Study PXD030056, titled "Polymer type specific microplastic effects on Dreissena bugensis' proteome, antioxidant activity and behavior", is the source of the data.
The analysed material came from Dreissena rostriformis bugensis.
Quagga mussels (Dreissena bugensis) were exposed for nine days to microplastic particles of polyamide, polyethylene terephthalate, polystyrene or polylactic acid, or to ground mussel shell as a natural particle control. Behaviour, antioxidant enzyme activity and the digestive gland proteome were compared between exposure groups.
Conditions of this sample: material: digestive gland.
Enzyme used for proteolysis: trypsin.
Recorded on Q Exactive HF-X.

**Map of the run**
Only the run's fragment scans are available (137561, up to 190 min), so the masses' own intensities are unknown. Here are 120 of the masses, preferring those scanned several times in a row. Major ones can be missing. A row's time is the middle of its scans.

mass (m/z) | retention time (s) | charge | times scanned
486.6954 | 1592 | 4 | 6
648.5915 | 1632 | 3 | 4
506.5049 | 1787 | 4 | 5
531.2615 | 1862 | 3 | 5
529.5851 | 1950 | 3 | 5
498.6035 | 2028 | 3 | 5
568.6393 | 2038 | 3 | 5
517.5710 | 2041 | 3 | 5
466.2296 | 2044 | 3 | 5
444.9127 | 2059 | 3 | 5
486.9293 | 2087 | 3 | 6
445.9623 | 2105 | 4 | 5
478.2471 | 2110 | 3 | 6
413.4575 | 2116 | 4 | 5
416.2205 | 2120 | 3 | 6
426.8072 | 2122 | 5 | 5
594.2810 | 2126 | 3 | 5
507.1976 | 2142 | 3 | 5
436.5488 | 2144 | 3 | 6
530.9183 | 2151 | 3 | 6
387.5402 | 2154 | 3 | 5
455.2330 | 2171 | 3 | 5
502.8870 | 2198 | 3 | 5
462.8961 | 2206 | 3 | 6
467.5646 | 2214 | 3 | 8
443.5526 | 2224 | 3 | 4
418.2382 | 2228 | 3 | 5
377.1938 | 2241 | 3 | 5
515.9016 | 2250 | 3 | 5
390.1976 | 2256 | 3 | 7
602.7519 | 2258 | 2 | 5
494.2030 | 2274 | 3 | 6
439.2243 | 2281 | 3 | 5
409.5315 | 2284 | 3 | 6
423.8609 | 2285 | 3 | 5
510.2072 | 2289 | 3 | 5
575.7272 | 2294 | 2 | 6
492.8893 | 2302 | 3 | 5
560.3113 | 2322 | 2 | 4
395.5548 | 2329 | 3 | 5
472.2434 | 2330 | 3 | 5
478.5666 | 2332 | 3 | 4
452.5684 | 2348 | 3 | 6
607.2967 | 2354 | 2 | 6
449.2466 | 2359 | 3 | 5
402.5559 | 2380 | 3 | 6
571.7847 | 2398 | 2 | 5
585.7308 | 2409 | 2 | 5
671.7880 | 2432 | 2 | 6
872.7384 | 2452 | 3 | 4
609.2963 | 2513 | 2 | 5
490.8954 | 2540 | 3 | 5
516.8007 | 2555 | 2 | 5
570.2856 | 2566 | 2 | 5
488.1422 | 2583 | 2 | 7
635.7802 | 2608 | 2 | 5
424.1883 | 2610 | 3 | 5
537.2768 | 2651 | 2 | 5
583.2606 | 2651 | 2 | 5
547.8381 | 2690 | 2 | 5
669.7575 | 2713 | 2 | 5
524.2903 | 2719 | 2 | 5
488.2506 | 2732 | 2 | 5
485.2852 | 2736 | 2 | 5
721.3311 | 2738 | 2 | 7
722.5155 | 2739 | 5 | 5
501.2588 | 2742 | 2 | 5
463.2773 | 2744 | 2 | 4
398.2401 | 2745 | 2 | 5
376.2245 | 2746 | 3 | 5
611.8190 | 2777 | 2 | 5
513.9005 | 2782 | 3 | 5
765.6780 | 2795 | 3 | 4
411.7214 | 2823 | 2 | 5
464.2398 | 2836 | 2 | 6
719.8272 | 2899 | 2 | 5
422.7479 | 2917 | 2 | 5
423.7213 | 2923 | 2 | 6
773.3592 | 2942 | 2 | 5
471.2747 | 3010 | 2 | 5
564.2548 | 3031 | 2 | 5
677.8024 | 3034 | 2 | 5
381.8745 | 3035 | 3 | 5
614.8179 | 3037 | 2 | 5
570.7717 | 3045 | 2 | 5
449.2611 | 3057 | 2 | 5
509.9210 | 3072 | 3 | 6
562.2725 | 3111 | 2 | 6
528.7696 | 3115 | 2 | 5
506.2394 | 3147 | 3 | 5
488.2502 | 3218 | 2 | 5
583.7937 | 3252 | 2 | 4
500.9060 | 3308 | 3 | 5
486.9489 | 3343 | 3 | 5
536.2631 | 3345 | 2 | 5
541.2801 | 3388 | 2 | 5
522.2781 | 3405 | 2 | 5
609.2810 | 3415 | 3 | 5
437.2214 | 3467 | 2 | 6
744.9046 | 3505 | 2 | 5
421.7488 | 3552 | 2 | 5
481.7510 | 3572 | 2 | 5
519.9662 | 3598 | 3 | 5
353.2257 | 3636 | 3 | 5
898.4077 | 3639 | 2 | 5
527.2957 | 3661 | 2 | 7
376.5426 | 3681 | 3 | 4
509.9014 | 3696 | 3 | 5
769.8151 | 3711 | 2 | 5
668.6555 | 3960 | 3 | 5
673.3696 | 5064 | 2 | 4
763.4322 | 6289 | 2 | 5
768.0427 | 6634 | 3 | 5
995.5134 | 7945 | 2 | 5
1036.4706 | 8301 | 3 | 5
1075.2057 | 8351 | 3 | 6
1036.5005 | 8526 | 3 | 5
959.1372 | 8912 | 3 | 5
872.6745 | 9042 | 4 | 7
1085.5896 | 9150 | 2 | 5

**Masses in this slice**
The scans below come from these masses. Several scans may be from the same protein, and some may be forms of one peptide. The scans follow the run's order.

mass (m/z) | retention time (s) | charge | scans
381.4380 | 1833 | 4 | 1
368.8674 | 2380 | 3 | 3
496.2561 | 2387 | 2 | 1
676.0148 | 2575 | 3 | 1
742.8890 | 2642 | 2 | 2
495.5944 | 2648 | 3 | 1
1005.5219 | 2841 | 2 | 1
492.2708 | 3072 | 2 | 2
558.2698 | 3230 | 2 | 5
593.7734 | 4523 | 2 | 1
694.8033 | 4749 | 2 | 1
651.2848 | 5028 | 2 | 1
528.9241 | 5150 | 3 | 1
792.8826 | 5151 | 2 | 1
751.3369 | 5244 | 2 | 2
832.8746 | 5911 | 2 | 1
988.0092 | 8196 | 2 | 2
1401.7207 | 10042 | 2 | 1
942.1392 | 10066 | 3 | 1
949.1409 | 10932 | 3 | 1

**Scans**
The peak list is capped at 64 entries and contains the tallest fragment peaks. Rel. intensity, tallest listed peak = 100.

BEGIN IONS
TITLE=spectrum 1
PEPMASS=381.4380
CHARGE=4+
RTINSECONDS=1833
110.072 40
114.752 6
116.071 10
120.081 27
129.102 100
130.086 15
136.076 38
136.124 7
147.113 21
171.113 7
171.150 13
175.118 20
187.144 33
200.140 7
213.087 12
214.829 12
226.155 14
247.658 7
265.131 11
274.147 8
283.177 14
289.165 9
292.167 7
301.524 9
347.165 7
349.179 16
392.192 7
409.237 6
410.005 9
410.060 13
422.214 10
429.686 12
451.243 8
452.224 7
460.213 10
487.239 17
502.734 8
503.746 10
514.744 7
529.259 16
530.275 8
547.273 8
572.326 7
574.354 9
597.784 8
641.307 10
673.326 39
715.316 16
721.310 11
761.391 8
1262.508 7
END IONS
Explained peaks:
147.11  y1
392.19  y3
529.26  y4
265.13  y4^2
715.32  y6
422.21  y7^2
503.75  y8^2
597.78  y10^2
129.10  y1-H2O
130.09  y1-NH3
452.22  int KDAH
110.07  H immonium
136.08  Y immonium
Match: GGTISTYKDAHNMK - high, 99%
Protein: Tr-type G domain-containing protein (DPMN_107685, A0A9D4K7C8, Dreissena polymorpha)

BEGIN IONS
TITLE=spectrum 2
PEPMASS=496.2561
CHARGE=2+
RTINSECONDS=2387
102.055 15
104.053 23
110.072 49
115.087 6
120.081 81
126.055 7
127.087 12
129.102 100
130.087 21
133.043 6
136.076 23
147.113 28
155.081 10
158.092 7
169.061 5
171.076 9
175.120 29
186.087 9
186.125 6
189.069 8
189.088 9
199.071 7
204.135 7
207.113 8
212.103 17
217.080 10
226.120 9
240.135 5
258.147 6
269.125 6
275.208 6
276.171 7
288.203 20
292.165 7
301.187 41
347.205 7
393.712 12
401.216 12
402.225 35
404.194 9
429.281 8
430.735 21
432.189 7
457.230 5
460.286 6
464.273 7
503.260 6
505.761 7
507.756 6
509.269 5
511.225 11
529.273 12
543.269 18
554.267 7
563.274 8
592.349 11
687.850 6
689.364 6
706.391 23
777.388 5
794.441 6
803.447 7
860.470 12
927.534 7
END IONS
Explained peaks:
147.11  y1
204.14  y2
301.19  y3
429.28  y4
592.35  y5
706.39  y6
803.45  y7
402.23  y7^2
860.47  y8
430.74  y8^2
189.07  b2
129.10  y1-H2O
130.09  y1-NH3
186.13  y2-H2O
689.36  y6-NH3
393.71  y7-NH3^2
269.13  int GPN
432.19  int GPNY
503.26  int PNYK
104.05  M immonium
136.08  Y immonium
Match: MGPNYKPGK - high, 99%
Protein: Tr-type G domain-containing protein (DPMN_107685, A0A9D4K7C8, Dreissena polymorpha)

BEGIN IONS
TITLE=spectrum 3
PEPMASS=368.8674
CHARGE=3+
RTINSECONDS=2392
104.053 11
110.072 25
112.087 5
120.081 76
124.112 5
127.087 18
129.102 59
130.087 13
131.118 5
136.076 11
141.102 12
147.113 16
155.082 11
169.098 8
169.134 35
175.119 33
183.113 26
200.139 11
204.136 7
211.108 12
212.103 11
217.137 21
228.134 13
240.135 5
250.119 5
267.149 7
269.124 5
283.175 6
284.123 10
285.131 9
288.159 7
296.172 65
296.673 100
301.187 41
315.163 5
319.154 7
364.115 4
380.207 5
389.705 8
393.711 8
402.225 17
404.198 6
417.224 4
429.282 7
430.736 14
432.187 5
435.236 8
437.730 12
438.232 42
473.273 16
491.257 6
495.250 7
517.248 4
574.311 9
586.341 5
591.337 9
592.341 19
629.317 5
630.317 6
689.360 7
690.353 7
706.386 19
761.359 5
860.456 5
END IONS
Relative to scan 2, the neutral mass is about 113.08 Da heavier. The peaks in common include scan 2's y2, y3, y4, y5, y6, y7^2, y8 and y8^2.
Explained peaks:
147.11  y1
204.14  y2
301.19  y3
429.28  y4
592.34  y5
296.67  y5^2
706.39  y6
402.23  y7^2
860.46  y8
430.74  y8^2
129.10  y1-H2O
130.09  y1-NH3
283.18  y3-H2O
288.16  y5-NH3^2
689.36  y6-NH3
393.71  y7-NH3^2
217.14  a2
269.12  int GPN
432.19  int GPNY
104.05  M immonium
136.08  Y immonium
Match: IMGPNYKPGK - high, 99%
Protein: Tr-type G domain-containing protein (DPMN_107685, A0A9D4K7C8, Dreissena polymorpha)

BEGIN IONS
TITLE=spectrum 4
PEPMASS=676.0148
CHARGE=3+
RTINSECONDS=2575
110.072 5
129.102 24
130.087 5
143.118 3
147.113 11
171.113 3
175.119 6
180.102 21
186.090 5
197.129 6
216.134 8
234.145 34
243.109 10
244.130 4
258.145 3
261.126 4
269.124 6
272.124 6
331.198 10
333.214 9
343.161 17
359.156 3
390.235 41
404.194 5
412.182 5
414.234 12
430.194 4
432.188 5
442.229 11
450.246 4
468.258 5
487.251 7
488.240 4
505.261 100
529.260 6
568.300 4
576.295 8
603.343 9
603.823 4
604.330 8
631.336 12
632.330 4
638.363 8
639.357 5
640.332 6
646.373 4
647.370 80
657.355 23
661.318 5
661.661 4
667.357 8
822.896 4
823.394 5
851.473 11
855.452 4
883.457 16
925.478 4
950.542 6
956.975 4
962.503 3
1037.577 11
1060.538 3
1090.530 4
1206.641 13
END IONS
Explained peaks:
147.11  y1
1206.64  y10
603.82  y10^2
883.46  y15^2
956.98  y16^2
261.13  b2
129.10  y1-H2O
130.09  y1-NH3
258.15  y2-H2O
197.13  b2-CH4SO
Match: IM[+15.9949]GPNYKPGKKEDLYEK - fairly high, 90%
Protein: Tr-type G domain-containing protein (DPMN_107685, A0A9D4K7C8, Dreissena polymorpha)

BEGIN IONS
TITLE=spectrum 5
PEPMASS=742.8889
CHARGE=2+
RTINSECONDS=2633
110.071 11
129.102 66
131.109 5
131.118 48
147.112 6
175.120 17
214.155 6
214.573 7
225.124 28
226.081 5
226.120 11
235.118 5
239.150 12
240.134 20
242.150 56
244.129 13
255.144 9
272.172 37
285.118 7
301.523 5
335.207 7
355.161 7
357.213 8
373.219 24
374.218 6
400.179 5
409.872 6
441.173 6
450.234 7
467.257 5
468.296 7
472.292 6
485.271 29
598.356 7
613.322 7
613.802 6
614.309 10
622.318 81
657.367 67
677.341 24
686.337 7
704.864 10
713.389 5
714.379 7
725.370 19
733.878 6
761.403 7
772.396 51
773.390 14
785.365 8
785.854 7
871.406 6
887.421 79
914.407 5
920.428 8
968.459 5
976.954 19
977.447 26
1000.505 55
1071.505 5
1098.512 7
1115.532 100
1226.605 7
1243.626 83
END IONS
Explained peaks: none made
Match: none found

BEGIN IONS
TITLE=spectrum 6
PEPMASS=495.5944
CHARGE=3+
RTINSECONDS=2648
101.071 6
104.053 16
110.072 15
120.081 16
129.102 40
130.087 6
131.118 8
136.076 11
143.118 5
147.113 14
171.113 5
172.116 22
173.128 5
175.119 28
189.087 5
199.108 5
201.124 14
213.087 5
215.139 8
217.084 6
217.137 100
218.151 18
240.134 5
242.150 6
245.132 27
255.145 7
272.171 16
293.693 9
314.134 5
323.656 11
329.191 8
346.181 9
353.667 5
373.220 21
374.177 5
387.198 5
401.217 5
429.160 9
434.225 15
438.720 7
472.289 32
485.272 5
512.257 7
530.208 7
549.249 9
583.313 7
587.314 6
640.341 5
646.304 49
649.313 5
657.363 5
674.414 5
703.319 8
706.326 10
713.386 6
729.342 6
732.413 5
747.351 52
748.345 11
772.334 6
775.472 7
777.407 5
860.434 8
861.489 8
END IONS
Explained peaks: none made
Match: unknown

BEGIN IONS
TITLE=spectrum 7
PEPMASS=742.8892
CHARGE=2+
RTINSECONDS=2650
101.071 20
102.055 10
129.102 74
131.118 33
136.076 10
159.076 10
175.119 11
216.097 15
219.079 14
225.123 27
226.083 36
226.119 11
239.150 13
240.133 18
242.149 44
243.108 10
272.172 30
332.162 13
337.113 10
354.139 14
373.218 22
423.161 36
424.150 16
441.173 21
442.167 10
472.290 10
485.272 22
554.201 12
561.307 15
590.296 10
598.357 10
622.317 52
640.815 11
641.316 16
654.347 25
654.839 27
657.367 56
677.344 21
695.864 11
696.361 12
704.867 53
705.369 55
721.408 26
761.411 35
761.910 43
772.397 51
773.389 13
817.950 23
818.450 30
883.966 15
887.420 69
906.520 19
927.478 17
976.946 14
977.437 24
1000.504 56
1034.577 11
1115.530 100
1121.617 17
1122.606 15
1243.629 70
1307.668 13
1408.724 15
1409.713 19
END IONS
Explained peaks: none made
Match: no confident match

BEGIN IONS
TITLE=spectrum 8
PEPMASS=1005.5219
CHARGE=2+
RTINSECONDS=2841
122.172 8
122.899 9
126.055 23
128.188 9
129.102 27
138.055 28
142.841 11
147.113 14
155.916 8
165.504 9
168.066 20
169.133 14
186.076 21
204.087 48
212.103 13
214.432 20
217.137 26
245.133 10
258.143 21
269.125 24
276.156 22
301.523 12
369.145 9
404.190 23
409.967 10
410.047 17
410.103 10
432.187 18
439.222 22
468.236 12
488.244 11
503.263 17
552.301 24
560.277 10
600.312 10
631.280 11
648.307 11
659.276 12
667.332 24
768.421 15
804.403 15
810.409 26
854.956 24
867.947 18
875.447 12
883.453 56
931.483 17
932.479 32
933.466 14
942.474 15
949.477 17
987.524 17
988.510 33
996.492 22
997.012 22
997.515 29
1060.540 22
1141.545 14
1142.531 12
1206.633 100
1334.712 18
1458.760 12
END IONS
Compared with scan 4, the neutral mass is about 15.99 Da lighter. Recurring here: scan 4's y1, y10 and y15^2. Moved by the same mass: scan 4's b2 to 245.13.
Explained peaks:
147.11  y1
276.16  y2
439.22  y3
552.30  y4
667.33  y5
1206.63  y10
1334.71  y11
854.96  y14^2
883.45  y15^2
245.13  b2
804.40  b7
1458.76  b13
867.95  b15^2
932.48  b16^2
129.10  y1-H2O
258.14  y2-H2O
659.28  b6-NH3
217.14  a2
997.01  p-NH3^2
269.13  int GPN
432.19  int GPNY
503.26  int PNYK
600.31  int PNYKP
997.52  p-NH3^2+i
Match: IMGPNYKPGKKEDLYEK - high, 99%
Protein: Tr-type G domain-containing protein (DPMN_107685, A0A9D4K7C8, Dreissena polymorpha)

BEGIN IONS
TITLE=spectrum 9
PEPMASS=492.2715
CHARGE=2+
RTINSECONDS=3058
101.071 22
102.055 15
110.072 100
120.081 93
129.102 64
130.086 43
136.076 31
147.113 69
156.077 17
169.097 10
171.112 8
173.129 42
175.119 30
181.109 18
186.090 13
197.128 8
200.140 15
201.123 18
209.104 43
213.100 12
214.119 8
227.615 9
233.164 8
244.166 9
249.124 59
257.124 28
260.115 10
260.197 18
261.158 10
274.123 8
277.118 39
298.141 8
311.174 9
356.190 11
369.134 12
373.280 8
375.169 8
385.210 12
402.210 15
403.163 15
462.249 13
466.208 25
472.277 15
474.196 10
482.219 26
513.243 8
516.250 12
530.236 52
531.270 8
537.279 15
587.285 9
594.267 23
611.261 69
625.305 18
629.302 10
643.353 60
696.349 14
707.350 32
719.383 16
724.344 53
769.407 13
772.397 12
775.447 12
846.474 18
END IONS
Explained peaks:
147.11  y1
260.20  y2
373.28  y3
846.47  y7
209.10  b2
369.13  b3
482.22  b4
611.26  b5
724.34  b6
129.10  y1-H2O
130.09  y1-NH3
181.11  a2
696.35  a6
403.16  int C[+57.0215]IE
516.25  int C[+57.0215]IEL
102.06  E immonium
110.07  H immonium
Match: HAC[+57.0215]IELIK - high, 99%
Protein: Tr-type G domain-containing protein (DPMN_107685, A0A9D4K7C8, Dreissena polymorpha)

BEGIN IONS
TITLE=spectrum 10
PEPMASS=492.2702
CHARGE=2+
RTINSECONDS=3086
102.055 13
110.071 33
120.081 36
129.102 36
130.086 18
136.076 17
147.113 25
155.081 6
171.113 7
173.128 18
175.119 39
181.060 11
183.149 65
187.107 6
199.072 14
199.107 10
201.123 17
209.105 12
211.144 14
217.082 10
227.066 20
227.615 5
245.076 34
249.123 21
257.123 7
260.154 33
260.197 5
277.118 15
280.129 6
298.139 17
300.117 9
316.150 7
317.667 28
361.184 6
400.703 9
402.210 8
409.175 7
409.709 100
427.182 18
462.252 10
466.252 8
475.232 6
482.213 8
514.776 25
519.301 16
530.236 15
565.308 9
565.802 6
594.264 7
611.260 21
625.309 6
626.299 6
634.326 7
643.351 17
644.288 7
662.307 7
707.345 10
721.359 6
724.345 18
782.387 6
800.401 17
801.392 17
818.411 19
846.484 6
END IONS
The same precursor as scan 9 and at about the same time. The peaks in common include scan 9's b2, b4, b5, b6, y1, y2 and y7.
Explained peaks:
147.11  y1
260.20  y2
846.48  y7
209.11  b2
482.21  b4
611.26  b5
724.35  b6
129.10  y1-H2O
130.09  y1-NH3
102.06  E immonium
110.07  H immonium
Match: HAC[+57.0215]IELIK - fairly high, 85%; or something else - very low, 15%
Protein: Tr-type G domain-containing protein (DPMN_107685, A0A9D4K7C8, Dreissena polymorpha)

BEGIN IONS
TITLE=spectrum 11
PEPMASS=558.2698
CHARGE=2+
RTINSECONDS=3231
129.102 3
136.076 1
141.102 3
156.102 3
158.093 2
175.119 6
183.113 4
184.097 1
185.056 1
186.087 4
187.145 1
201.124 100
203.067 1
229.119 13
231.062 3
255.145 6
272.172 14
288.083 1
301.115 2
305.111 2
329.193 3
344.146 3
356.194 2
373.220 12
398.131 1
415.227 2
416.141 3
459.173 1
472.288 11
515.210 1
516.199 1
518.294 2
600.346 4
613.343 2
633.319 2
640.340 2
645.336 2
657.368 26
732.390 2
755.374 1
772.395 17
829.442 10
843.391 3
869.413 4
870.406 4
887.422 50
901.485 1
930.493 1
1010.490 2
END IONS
Explained peaks: none made
Match: unassigned

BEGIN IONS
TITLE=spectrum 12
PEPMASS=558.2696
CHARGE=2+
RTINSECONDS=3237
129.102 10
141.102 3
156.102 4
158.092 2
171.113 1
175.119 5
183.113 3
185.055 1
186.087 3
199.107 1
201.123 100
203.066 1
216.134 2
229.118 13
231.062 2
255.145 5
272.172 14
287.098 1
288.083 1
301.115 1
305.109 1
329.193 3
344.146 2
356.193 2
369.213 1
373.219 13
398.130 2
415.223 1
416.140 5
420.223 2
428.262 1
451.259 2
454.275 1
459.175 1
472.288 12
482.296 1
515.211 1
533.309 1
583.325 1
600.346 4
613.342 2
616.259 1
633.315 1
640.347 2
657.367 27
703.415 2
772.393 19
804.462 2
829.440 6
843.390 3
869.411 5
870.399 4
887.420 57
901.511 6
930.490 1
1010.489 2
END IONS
Explained peaks: none made
Match: none found

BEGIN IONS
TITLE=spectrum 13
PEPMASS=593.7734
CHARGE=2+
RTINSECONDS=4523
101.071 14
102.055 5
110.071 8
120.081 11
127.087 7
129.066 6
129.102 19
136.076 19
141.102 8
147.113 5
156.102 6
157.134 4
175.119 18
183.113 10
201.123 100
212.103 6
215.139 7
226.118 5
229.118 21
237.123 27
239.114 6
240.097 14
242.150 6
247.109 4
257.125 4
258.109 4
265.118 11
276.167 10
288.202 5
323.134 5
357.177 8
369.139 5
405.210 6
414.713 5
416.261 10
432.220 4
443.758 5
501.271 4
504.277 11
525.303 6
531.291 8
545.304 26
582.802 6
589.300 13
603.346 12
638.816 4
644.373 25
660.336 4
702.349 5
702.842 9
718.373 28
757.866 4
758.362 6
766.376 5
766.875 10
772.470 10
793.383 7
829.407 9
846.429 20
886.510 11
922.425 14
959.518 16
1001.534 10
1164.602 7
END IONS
Explained peaks:
175.12  y1
432.22  y4
531.29  y5
793.38  y7
922.43  y8
265.12  b2
247.11  b2-H2O
237.12  a2
102.06  E immonium
120.08  F immonium
136.08  Y immonium
Match: TYEFDVGEAR - fairly high, 85%; or something else - very low, 15%
Protein: Tr-type G domain-containing protein (DPMN_107685, A0A9D4K7C8, Dreissena polymorpha)

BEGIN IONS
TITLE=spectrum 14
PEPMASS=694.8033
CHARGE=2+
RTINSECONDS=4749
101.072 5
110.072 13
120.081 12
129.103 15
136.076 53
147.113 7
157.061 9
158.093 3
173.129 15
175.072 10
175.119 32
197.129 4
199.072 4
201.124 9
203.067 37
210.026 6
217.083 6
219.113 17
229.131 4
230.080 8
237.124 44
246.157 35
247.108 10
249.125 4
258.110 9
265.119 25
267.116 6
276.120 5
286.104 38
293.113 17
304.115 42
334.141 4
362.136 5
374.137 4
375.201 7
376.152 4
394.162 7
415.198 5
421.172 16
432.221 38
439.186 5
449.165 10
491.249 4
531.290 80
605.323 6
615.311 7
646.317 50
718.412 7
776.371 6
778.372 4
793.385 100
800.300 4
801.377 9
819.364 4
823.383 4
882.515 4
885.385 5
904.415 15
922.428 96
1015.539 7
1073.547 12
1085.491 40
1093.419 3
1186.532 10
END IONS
Relative to scan 13, the neutral mass is about 202.06 Da heavier. Recurring here: that scan's y1, y4, y5, y7 and y8.
Explained peaks:
175.12  y1
246.16  y2
375.20  y3
432.22  y4
531.29  y5
646.32  y6
793.39  y7
922.43  y8
1085.49  y9
1186.53  y10
203.07  b2
304.12  b3
158.09  y1-NH3
229.13  y2-NH3
415.20  y4-NH3
904.42  y8-H2O
286.10  b3-H2O
449.17  b4-H2O
175.07  a2
276.12  a3
199.07  int DT-H2O
217.08  int DT
237.12  int TY-CO
247.11  int TY-H2O
258.11  int GEA
265.12  int TY
293.11  int YE
376.15  int TYE-H2O
394.16  int TYE
120.08  F immonium
136.08  Y immonium
Match: SDTYEFDVGEAR - high, 99%
Protein: Tr-type G domain-containing protein (DPMN_107685, A0A9D4K7C8, Dreissena polymorpha)

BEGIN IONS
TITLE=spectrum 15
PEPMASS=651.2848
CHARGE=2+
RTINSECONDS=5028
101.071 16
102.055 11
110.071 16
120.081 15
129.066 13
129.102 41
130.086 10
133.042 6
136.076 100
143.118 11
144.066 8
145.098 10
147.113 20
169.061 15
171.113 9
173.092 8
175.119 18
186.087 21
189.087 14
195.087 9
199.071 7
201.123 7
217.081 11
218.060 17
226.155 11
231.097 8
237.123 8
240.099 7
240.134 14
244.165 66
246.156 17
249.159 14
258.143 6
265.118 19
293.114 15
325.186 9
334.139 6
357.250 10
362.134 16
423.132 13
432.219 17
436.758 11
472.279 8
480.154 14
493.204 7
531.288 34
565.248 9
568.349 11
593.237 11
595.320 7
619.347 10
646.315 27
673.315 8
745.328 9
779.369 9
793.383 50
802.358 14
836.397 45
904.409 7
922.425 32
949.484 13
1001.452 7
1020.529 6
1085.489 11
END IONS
Relative to scan 14, this peptide measures about 87.04 Da lighter. Shared peaks include scan 14's y1, y2, y4, y5, y6, y7, y8 and y9. Moved by the same mass: that scan's b3 to 217.08 (b2 here).
Explained peaks:
175.12  y1
246.16  y2
432.22  y4
531.29  y5
646.32  y6
793.38  y7
922.43  y8
1085.49  y9
217.08  b2
904.41  y8-H2O
199.07  b2-H2O
362.13  b3-H2O
189.09  a2
102.06  E immonium
120.08  F immonium
136.08  Y immonium
Match: DTYEFDVGEAR - high, 99%
Protein: Tr-type G domain-containing protein (DPMN_107685, A0A9D4K7C8, Dreissena polymorpha)

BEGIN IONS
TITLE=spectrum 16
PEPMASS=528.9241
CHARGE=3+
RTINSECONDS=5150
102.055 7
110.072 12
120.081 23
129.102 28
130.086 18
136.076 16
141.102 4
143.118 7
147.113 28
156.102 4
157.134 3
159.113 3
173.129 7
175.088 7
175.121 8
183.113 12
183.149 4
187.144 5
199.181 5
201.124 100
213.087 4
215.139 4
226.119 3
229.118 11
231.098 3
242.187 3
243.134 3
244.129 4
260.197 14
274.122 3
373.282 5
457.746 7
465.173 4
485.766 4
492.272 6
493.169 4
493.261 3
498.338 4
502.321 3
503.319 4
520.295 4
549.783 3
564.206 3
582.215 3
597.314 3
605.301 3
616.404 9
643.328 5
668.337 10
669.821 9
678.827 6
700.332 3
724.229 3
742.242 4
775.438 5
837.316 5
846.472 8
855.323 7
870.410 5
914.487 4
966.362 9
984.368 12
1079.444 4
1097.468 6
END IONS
Compared with scan 9, this peptide measures about 601.22 Da heavier. The peaks in common include that scan's y1, y2, y3 and y7.
Explained peaks:
147.11  y1
260.20  y2
373.28  y3
187.14  y3^2
502.32  y4
775.44  y6
846.47  y7
492.27  y8^2
549.78  y9^2
678.83  y11^2
229.12  b2
129.10  y1-H2O
130.09  y1-NH3
242.19  y2-H2O
605.30  y10-H2O^2
669.82  y11-H2O^2
201.12  a2
215.14  int LE-CO
243.13  int LE
274.12  int C[+57.0215]I
102.06  E immonium
110.07  H immonium
Match: DLEEDHAC[+57.0215]IELIK - high, 99%
Protein: Tr-type G domain-containing protein (DPMN_107685, A0A9D4K7C8, Dreissena polymorpha)

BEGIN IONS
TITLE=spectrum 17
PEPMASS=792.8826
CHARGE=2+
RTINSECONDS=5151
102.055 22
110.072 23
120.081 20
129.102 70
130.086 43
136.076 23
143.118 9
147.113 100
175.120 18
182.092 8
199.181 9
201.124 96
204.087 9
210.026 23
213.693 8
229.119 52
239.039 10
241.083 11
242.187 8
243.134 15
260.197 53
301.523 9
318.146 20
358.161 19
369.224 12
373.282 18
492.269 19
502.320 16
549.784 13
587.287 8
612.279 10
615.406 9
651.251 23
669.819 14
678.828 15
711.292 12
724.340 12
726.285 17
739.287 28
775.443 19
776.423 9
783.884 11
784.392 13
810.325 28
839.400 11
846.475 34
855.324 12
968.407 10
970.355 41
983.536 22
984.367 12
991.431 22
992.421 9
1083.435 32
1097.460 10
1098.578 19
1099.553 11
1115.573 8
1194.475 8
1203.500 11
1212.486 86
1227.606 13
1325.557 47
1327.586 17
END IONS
The same neutral mass as scan 16, at another charge and at about the same time. The peaks in common include that scan's y2, y3, y4, y6, y7, y8^2, y9^2 and y11^2.
Explained peaks:
147.11  y1
260.20  y2
373.28  y3
502.32  y4
615.41  y5
775.44  y6
846.48  y7
983.54  y8
492.27  y8^2
1098.58  y9
549.78  y9^2
1227.61  y10
678.83  y11^2
229.12  b2
358.16  b3
739.29  b6
810.33  b7
970.36  b8
1083.44  b9
1212.49  b10
1325.56  b11
129.10  y1-H2O
130.09  y1-NH3
242.19  y2-H2O
669.82  y11-H2O^2
1194.48  b10-H2O
201.12  a2
711.29  a6
783.88  p-H2O^2
243.13  int LE
102.06  E immonium
110.07  H immonium
784.39  p-H2O^2+i
Match: DLEEDHAC[+57.0215]IELIK - high, 99%
Protein: Tr-type G domain-containing protein (DPMN_107685, A0A9D4K7C8, Dreissena polymorpha)

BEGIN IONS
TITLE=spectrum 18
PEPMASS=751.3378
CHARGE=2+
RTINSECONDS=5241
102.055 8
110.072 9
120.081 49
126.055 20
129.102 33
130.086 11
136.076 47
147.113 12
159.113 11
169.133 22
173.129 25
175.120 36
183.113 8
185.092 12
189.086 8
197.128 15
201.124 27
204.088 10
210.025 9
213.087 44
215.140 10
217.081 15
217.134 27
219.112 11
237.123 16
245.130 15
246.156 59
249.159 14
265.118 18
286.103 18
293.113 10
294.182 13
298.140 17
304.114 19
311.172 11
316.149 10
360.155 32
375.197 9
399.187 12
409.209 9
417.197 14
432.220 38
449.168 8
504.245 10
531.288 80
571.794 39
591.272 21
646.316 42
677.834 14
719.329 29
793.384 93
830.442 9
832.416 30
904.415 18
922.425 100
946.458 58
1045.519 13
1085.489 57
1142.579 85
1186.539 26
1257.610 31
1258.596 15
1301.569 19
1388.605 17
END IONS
Against scan 14, this peptide measures about 113.07 Da heavier. The peaks in common include that scan's y3, y4, y5, y6, y7, y8, y9 and y10.
Explained peaks:
175.12  y1
246.16  y2
375.20  y3
432.22  y4
531.29  y5
646.32  y6
793.38  y7
922.43  y8
1085.49  y9
1186.54  y10
1301.57  y11
1388.61  y12
201.12  b2
316.15  b3
417.20  b4
904.42  y8-H2O
183.11  b2-H2O
298.14  b3-H2O
399.19  b4-H2O
173.13  a2
189.09  int DT-CO
217.08  int DT
237.12  int TY-CO
265.12  int TY
286.10  int SDT-H2O
293.11  int YE
304.11  int SDT
102.06  E immonium
120.08  F immonium
136.08  Y immonium
Match: LSDTYEFDVGEAR - fairly high, 90%
Protein: Tr-type G domain-containing protein (DPMN_107685, A0A9D4K7C8, Dreissena polymorpha)

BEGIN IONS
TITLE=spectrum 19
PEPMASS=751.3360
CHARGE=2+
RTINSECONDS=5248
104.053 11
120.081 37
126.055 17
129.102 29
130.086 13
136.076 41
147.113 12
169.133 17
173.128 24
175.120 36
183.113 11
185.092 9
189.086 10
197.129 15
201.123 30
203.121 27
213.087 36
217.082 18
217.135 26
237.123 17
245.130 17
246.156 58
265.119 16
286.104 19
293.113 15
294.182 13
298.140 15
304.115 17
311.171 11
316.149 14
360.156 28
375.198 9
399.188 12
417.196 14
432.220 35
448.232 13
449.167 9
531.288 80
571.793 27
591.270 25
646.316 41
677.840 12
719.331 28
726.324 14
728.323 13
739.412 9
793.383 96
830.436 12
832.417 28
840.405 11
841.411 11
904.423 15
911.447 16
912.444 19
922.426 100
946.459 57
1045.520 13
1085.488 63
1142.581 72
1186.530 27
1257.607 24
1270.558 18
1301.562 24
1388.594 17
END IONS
The same precursor as scan 18 and at about the same time. Shared peaks include scan 18's y5, y6, y7, y8, y9, y10, y11 and y12.
Explained peaks:
175.12  y1
246.16  y2
375.20  y3
432.22  y4
531.29  y5
646.32  y6
793.38  y7
922.43  y8
1085.49  y9
1186.53  y10
1301.56  y11
1388.59  y12
201.12  b2
316.15  b3
417.20  b4
904.42  y8-H2O
183.11  b2-H2O
298.14  b3-H2O
399.19  b4-H2O
173.13  a2
189.09  int DT-CO
217.08  int DT
237.12  int TY-CO
265.12  int TY
286.10  int SDT-H2O
293.11  int YE
304.12  int SDT
120.08  F immonium
136.08  Y immonium
Match: LSDTYEFDVGEAR - fairly high, 90%
Protein: Tr-type G domain-containing protein (DPMN_107685, A0A9D4K7C8, Dreissena polymorpha)

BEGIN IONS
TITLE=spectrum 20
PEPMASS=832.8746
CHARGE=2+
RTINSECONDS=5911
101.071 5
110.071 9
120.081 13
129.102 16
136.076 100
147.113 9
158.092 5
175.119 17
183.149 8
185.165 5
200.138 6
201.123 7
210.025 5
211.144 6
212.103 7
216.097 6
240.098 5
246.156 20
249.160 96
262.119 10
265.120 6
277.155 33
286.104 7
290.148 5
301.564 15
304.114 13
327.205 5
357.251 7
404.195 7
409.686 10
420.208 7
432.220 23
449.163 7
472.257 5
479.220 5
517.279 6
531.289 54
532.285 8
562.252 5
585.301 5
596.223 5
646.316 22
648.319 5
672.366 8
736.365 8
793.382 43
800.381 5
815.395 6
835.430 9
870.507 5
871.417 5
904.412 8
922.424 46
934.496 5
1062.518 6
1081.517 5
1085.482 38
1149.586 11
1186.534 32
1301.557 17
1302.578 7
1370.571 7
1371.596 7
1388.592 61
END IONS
Relative to scan 18, the neutral mass is about 163.07 Da heavier. Recurring here: scan 18's y5, y6, y7, y8, y9, y10, y11 and y12. Moved by the same mass: that scan's b3 to 479.22 (b4 here).
Explained peaks:
175.12  y1
246.16  y2
432.22  y4
531.29  y5
646.32  y6
793.38  y7
922.42  y8
1085.48  y9
1186.53  y10
1301.56  y11
1388.59  y12
277.16  b2
479.22  b4
158.09  y1-NH3
904.41  y8-H2O
1370.57  y12-H2O
562.25  b5-H2O
249.16  a2
201.12  int LS
265.12  int TY
286.10  int SDT-H2O
304.11  int SDT
120.08  F immonium
136.08  Y immonium
Match: YLSDTYEFDVGEAR - high, 99%
Protein: Tr-type G domain-containing protein (DPMN_107685, A0A9D4K7C8, Dreissena polymorpha)

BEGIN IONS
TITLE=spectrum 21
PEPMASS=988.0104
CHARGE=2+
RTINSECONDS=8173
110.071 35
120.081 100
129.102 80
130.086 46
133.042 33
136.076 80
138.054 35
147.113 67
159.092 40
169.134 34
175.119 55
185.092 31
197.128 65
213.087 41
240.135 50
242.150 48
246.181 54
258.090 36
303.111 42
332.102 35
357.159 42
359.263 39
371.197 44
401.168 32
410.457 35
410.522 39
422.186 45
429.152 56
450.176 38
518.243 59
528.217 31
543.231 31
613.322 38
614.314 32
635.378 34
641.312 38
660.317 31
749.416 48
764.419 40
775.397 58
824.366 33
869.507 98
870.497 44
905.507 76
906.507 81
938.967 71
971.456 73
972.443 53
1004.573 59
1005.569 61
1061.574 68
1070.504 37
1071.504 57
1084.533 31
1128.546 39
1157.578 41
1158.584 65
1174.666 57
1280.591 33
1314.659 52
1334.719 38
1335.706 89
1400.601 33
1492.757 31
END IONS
Explained peaks:
147.11  y1
246.18  y2
359.26  y3
749.42  y6
905.51  y8
1004.57  y9
1174.67  y11
1334.72  y12
197.13  b2
357.16  b3
528.22  b5
641.31  b6
971.46  b9
1070.50  b10
129.10  y1-H2O
130.09  y1-NH3
169.13  a2
332.10  int C[+57.0215]GN
429.15  int PC[+57.0215]GN
120.08  F immonium
133.04  C(cam) immonium
906.51  y8+i
1005.57  y9+i
Match: VPC[+57.0215]GNIC[+57.0215]GLVGVDQFLVK - high, 99%
Protein: Tr-type G domain-containing protein (DPMN_107685, A0A9D4K7C8, Dreissena polymorpha)

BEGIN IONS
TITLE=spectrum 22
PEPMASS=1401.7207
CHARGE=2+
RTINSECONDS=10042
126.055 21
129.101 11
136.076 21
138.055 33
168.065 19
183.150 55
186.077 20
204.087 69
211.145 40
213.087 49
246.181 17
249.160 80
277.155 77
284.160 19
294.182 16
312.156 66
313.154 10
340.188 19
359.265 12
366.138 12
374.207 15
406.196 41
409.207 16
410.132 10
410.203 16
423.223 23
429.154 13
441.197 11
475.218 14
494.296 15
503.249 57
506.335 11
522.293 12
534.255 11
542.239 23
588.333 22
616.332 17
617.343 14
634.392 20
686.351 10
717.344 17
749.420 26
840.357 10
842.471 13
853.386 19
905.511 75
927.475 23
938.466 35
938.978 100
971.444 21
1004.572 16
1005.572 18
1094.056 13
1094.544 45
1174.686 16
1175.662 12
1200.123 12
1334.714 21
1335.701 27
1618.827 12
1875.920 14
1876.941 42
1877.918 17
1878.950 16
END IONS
Compared with scan 21, the neutral mass is about 827.42 Da heavier. The peaks in common include scan 21's y2, y3, y6, y8, y9, y11 and y12.
Explained peaks:
246.18  y2
359.27  y3
506.34  y4
634.39  y5
749.42  y6
905.51  y8
1004.57  y9
1174.69  y11
1334.71  y12
1875.92  y17
938.47  y17^2
1094.06  y20^2
277.16  b2
406.20  b3
503.25  b4
616.33  b5
927.48  b8
129.10  y1-H2O
249.16  a2
312.16  int PDV
340.19  int IEP
409.21  int PDVP
423.22  int PIPD
429.15  int PC[+57.0215]GN
522.29  int PIPDV
542.24  int PC[+57.0215]GNI
136.08  Y immonium
1005.57  y9+i
Match: YIEPIPDVPC[+57.0215]GNIC[+57.0215]GLVGVDQFLVK - high, 99%
Protein: Tr-type G domain-containing protein (DPMN_107685, A0A9D4K7C8, Dreissena polymorpha)

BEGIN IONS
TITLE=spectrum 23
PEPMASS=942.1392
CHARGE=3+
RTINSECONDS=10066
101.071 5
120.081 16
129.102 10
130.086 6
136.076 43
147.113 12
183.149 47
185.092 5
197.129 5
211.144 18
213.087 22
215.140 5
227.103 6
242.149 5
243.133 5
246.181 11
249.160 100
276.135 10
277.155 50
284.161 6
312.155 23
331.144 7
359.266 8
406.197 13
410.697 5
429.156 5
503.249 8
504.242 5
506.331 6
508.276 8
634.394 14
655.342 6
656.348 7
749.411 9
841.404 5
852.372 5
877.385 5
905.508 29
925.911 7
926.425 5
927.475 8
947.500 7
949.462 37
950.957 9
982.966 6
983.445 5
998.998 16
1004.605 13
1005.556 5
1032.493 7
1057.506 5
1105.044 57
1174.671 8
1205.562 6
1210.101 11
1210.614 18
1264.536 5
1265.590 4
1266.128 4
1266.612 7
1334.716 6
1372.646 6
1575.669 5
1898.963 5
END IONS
Explained peaks: none made
Match: unknown

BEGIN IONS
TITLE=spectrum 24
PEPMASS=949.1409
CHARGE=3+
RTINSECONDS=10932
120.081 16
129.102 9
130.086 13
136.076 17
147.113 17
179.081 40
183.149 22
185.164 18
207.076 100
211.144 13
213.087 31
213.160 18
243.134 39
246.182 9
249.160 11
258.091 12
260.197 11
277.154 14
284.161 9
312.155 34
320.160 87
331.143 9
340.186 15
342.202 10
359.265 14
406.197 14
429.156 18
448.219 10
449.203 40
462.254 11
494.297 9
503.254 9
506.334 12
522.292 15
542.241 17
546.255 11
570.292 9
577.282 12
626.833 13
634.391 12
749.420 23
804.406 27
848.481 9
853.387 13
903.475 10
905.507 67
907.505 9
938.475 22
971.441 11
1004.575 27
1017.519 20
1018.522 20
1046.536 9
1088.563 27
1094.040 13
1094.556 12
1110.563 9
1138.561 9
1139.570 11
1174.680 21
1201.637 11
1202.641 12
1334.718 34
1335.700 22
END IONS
Compared with scan 22, this peptide measures about 42.97 Da heavier. Shared peaks include scan 22's y5, y6, y8, y9, y11, y12, y17^2 and y20^2.
Explained peaks:
147.11  y1
246.18  y2
359.27  y3
506.33  y4
634.39  y5
749.42  y6
848.48  y7
905.51  y8
1004.58  y9
1174.68  y11
1334.72  y12
938.48  y17^2
1094.04  y20^2
207.08  b1
320.16  b2
449.20  b3
546.26  b4
129.10  y1-H2O
130.09  y1-NH3
179.08  a1
183.15  int PI-CO
185.16  int LV-CO
211.14  int PI
213.09  int PD
213.16  int LV
243.13  int IE
258.09  int PC[+57.0215]
312.16  int PDV
331.14  int IC[+57.0215]G
340.19  int IEP
429.16  int PC[+57.0215]GN
522.29  int PIPDV
542.24  int PC[+57.0215]GNI
120.08  F immonium
136.08  Y immonium
Match: [+43.0058]-YIEPIPDVPC[+57.0215]GNIC[+57.0215]GLVGVDQFLVK - fairly high, 90%
Protein: Tr-type G domain-containing protein (DPMN_107685, A0A9D4K7C8, Dreissena polymorpha)

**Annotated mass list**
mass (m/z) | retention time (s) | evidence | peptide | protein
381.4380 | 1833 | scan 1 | GGTISTYKDAHNMK | Tr-type G domain-containing protein (A0A9D4K7C8)
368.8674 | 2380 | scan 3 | IMGPNYKPGK | Tr-type G domain-containing protein (A0A9D4K7C8)
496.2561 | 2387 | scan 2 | MGPNYKPGK | Tr-type G domain-containing protein (A0A9D4K7C8)
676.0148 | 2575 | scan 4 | IM[+15.9949]GPNYKPGKKEDLYEK | Tr-type G domain-containing protein (A0A9D4K7C8)
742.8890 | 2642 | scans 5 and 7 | no label | -
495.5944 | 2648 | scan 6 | no label | -
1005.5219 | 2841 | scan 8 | IMGPNYKPGKKEDLYEK | Tr-type G domain-containing protein (A0A9D4K7C8)
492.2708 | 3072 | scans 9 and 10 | HAC[+57.0215]IELIK | Tr-type G domain-containing protein (A0A9D4K7C8)
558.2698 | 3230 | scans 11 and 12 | no label | -
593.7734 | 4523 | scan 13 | TYEFDVGEAR | Tr-type G domain-containing protein (A0A9D4K7C8)
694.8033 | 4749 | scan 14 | SDTYEFDVGEAR | Tr-type G domain-containing protein (A0A9D4K7C8)
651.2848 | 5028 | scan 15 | DTYEFDVGEAR | Tr-type G domain-containing protein (A0A9D4K7C8)
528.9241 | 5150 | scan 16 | DLEEDHAC[+57.0215]IELIK | Tr-type G domain-containing protein (A0A9D4K7C8)
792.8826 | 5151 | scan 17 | DLEEDHAC[+57.0215]IELIK | Tr-type G domain-containing protein (A0A9D4K7C8)
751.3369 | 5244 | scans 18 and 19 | LSDTYEFDVGEAR | Tr-type G domain-containing protein (A0A9D4K7C8)
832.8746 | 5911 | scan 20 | YLSDTYEFDVGEAR | Tr-type G domain-containing protein (A0A9D4K7C8)
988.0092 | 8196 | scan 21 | VPC[+57.0215]GNIC[+57.0215]GLVGVDQFLVK | Tr-type G domain-containing protein (A0A9D4K7C8)
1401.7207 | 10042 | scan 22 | YIEPIPDVPC[+57.0215]GNIC[+57.0215]GLVGVDQFLVK | Tr-type G domain-containing protein (A0A9D4K7C8)
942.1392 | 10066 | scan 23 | no label | -
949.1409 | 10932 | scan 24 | [+43.0058]-YIEPIPDVPC[+57.0215]GNIC[+57.0215]GLVGVDQFLVK | Tr-type G domain-containing protein (A0A9D4K7C8)

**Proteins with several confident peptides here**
- Scans 1, 2, 3, 4, 8, 9, 10, 13, 14, 15, 16, 17, 18, 19, 20, 21, 22 and 24: 13 peptides of Tr-type G domain-containing protein (DPMN_107685, A0A9D4K7C8, Dreissena polymorpha). These scans cover residues 423-439, 451-489, 554-566 and 628-641 of its 689 residues.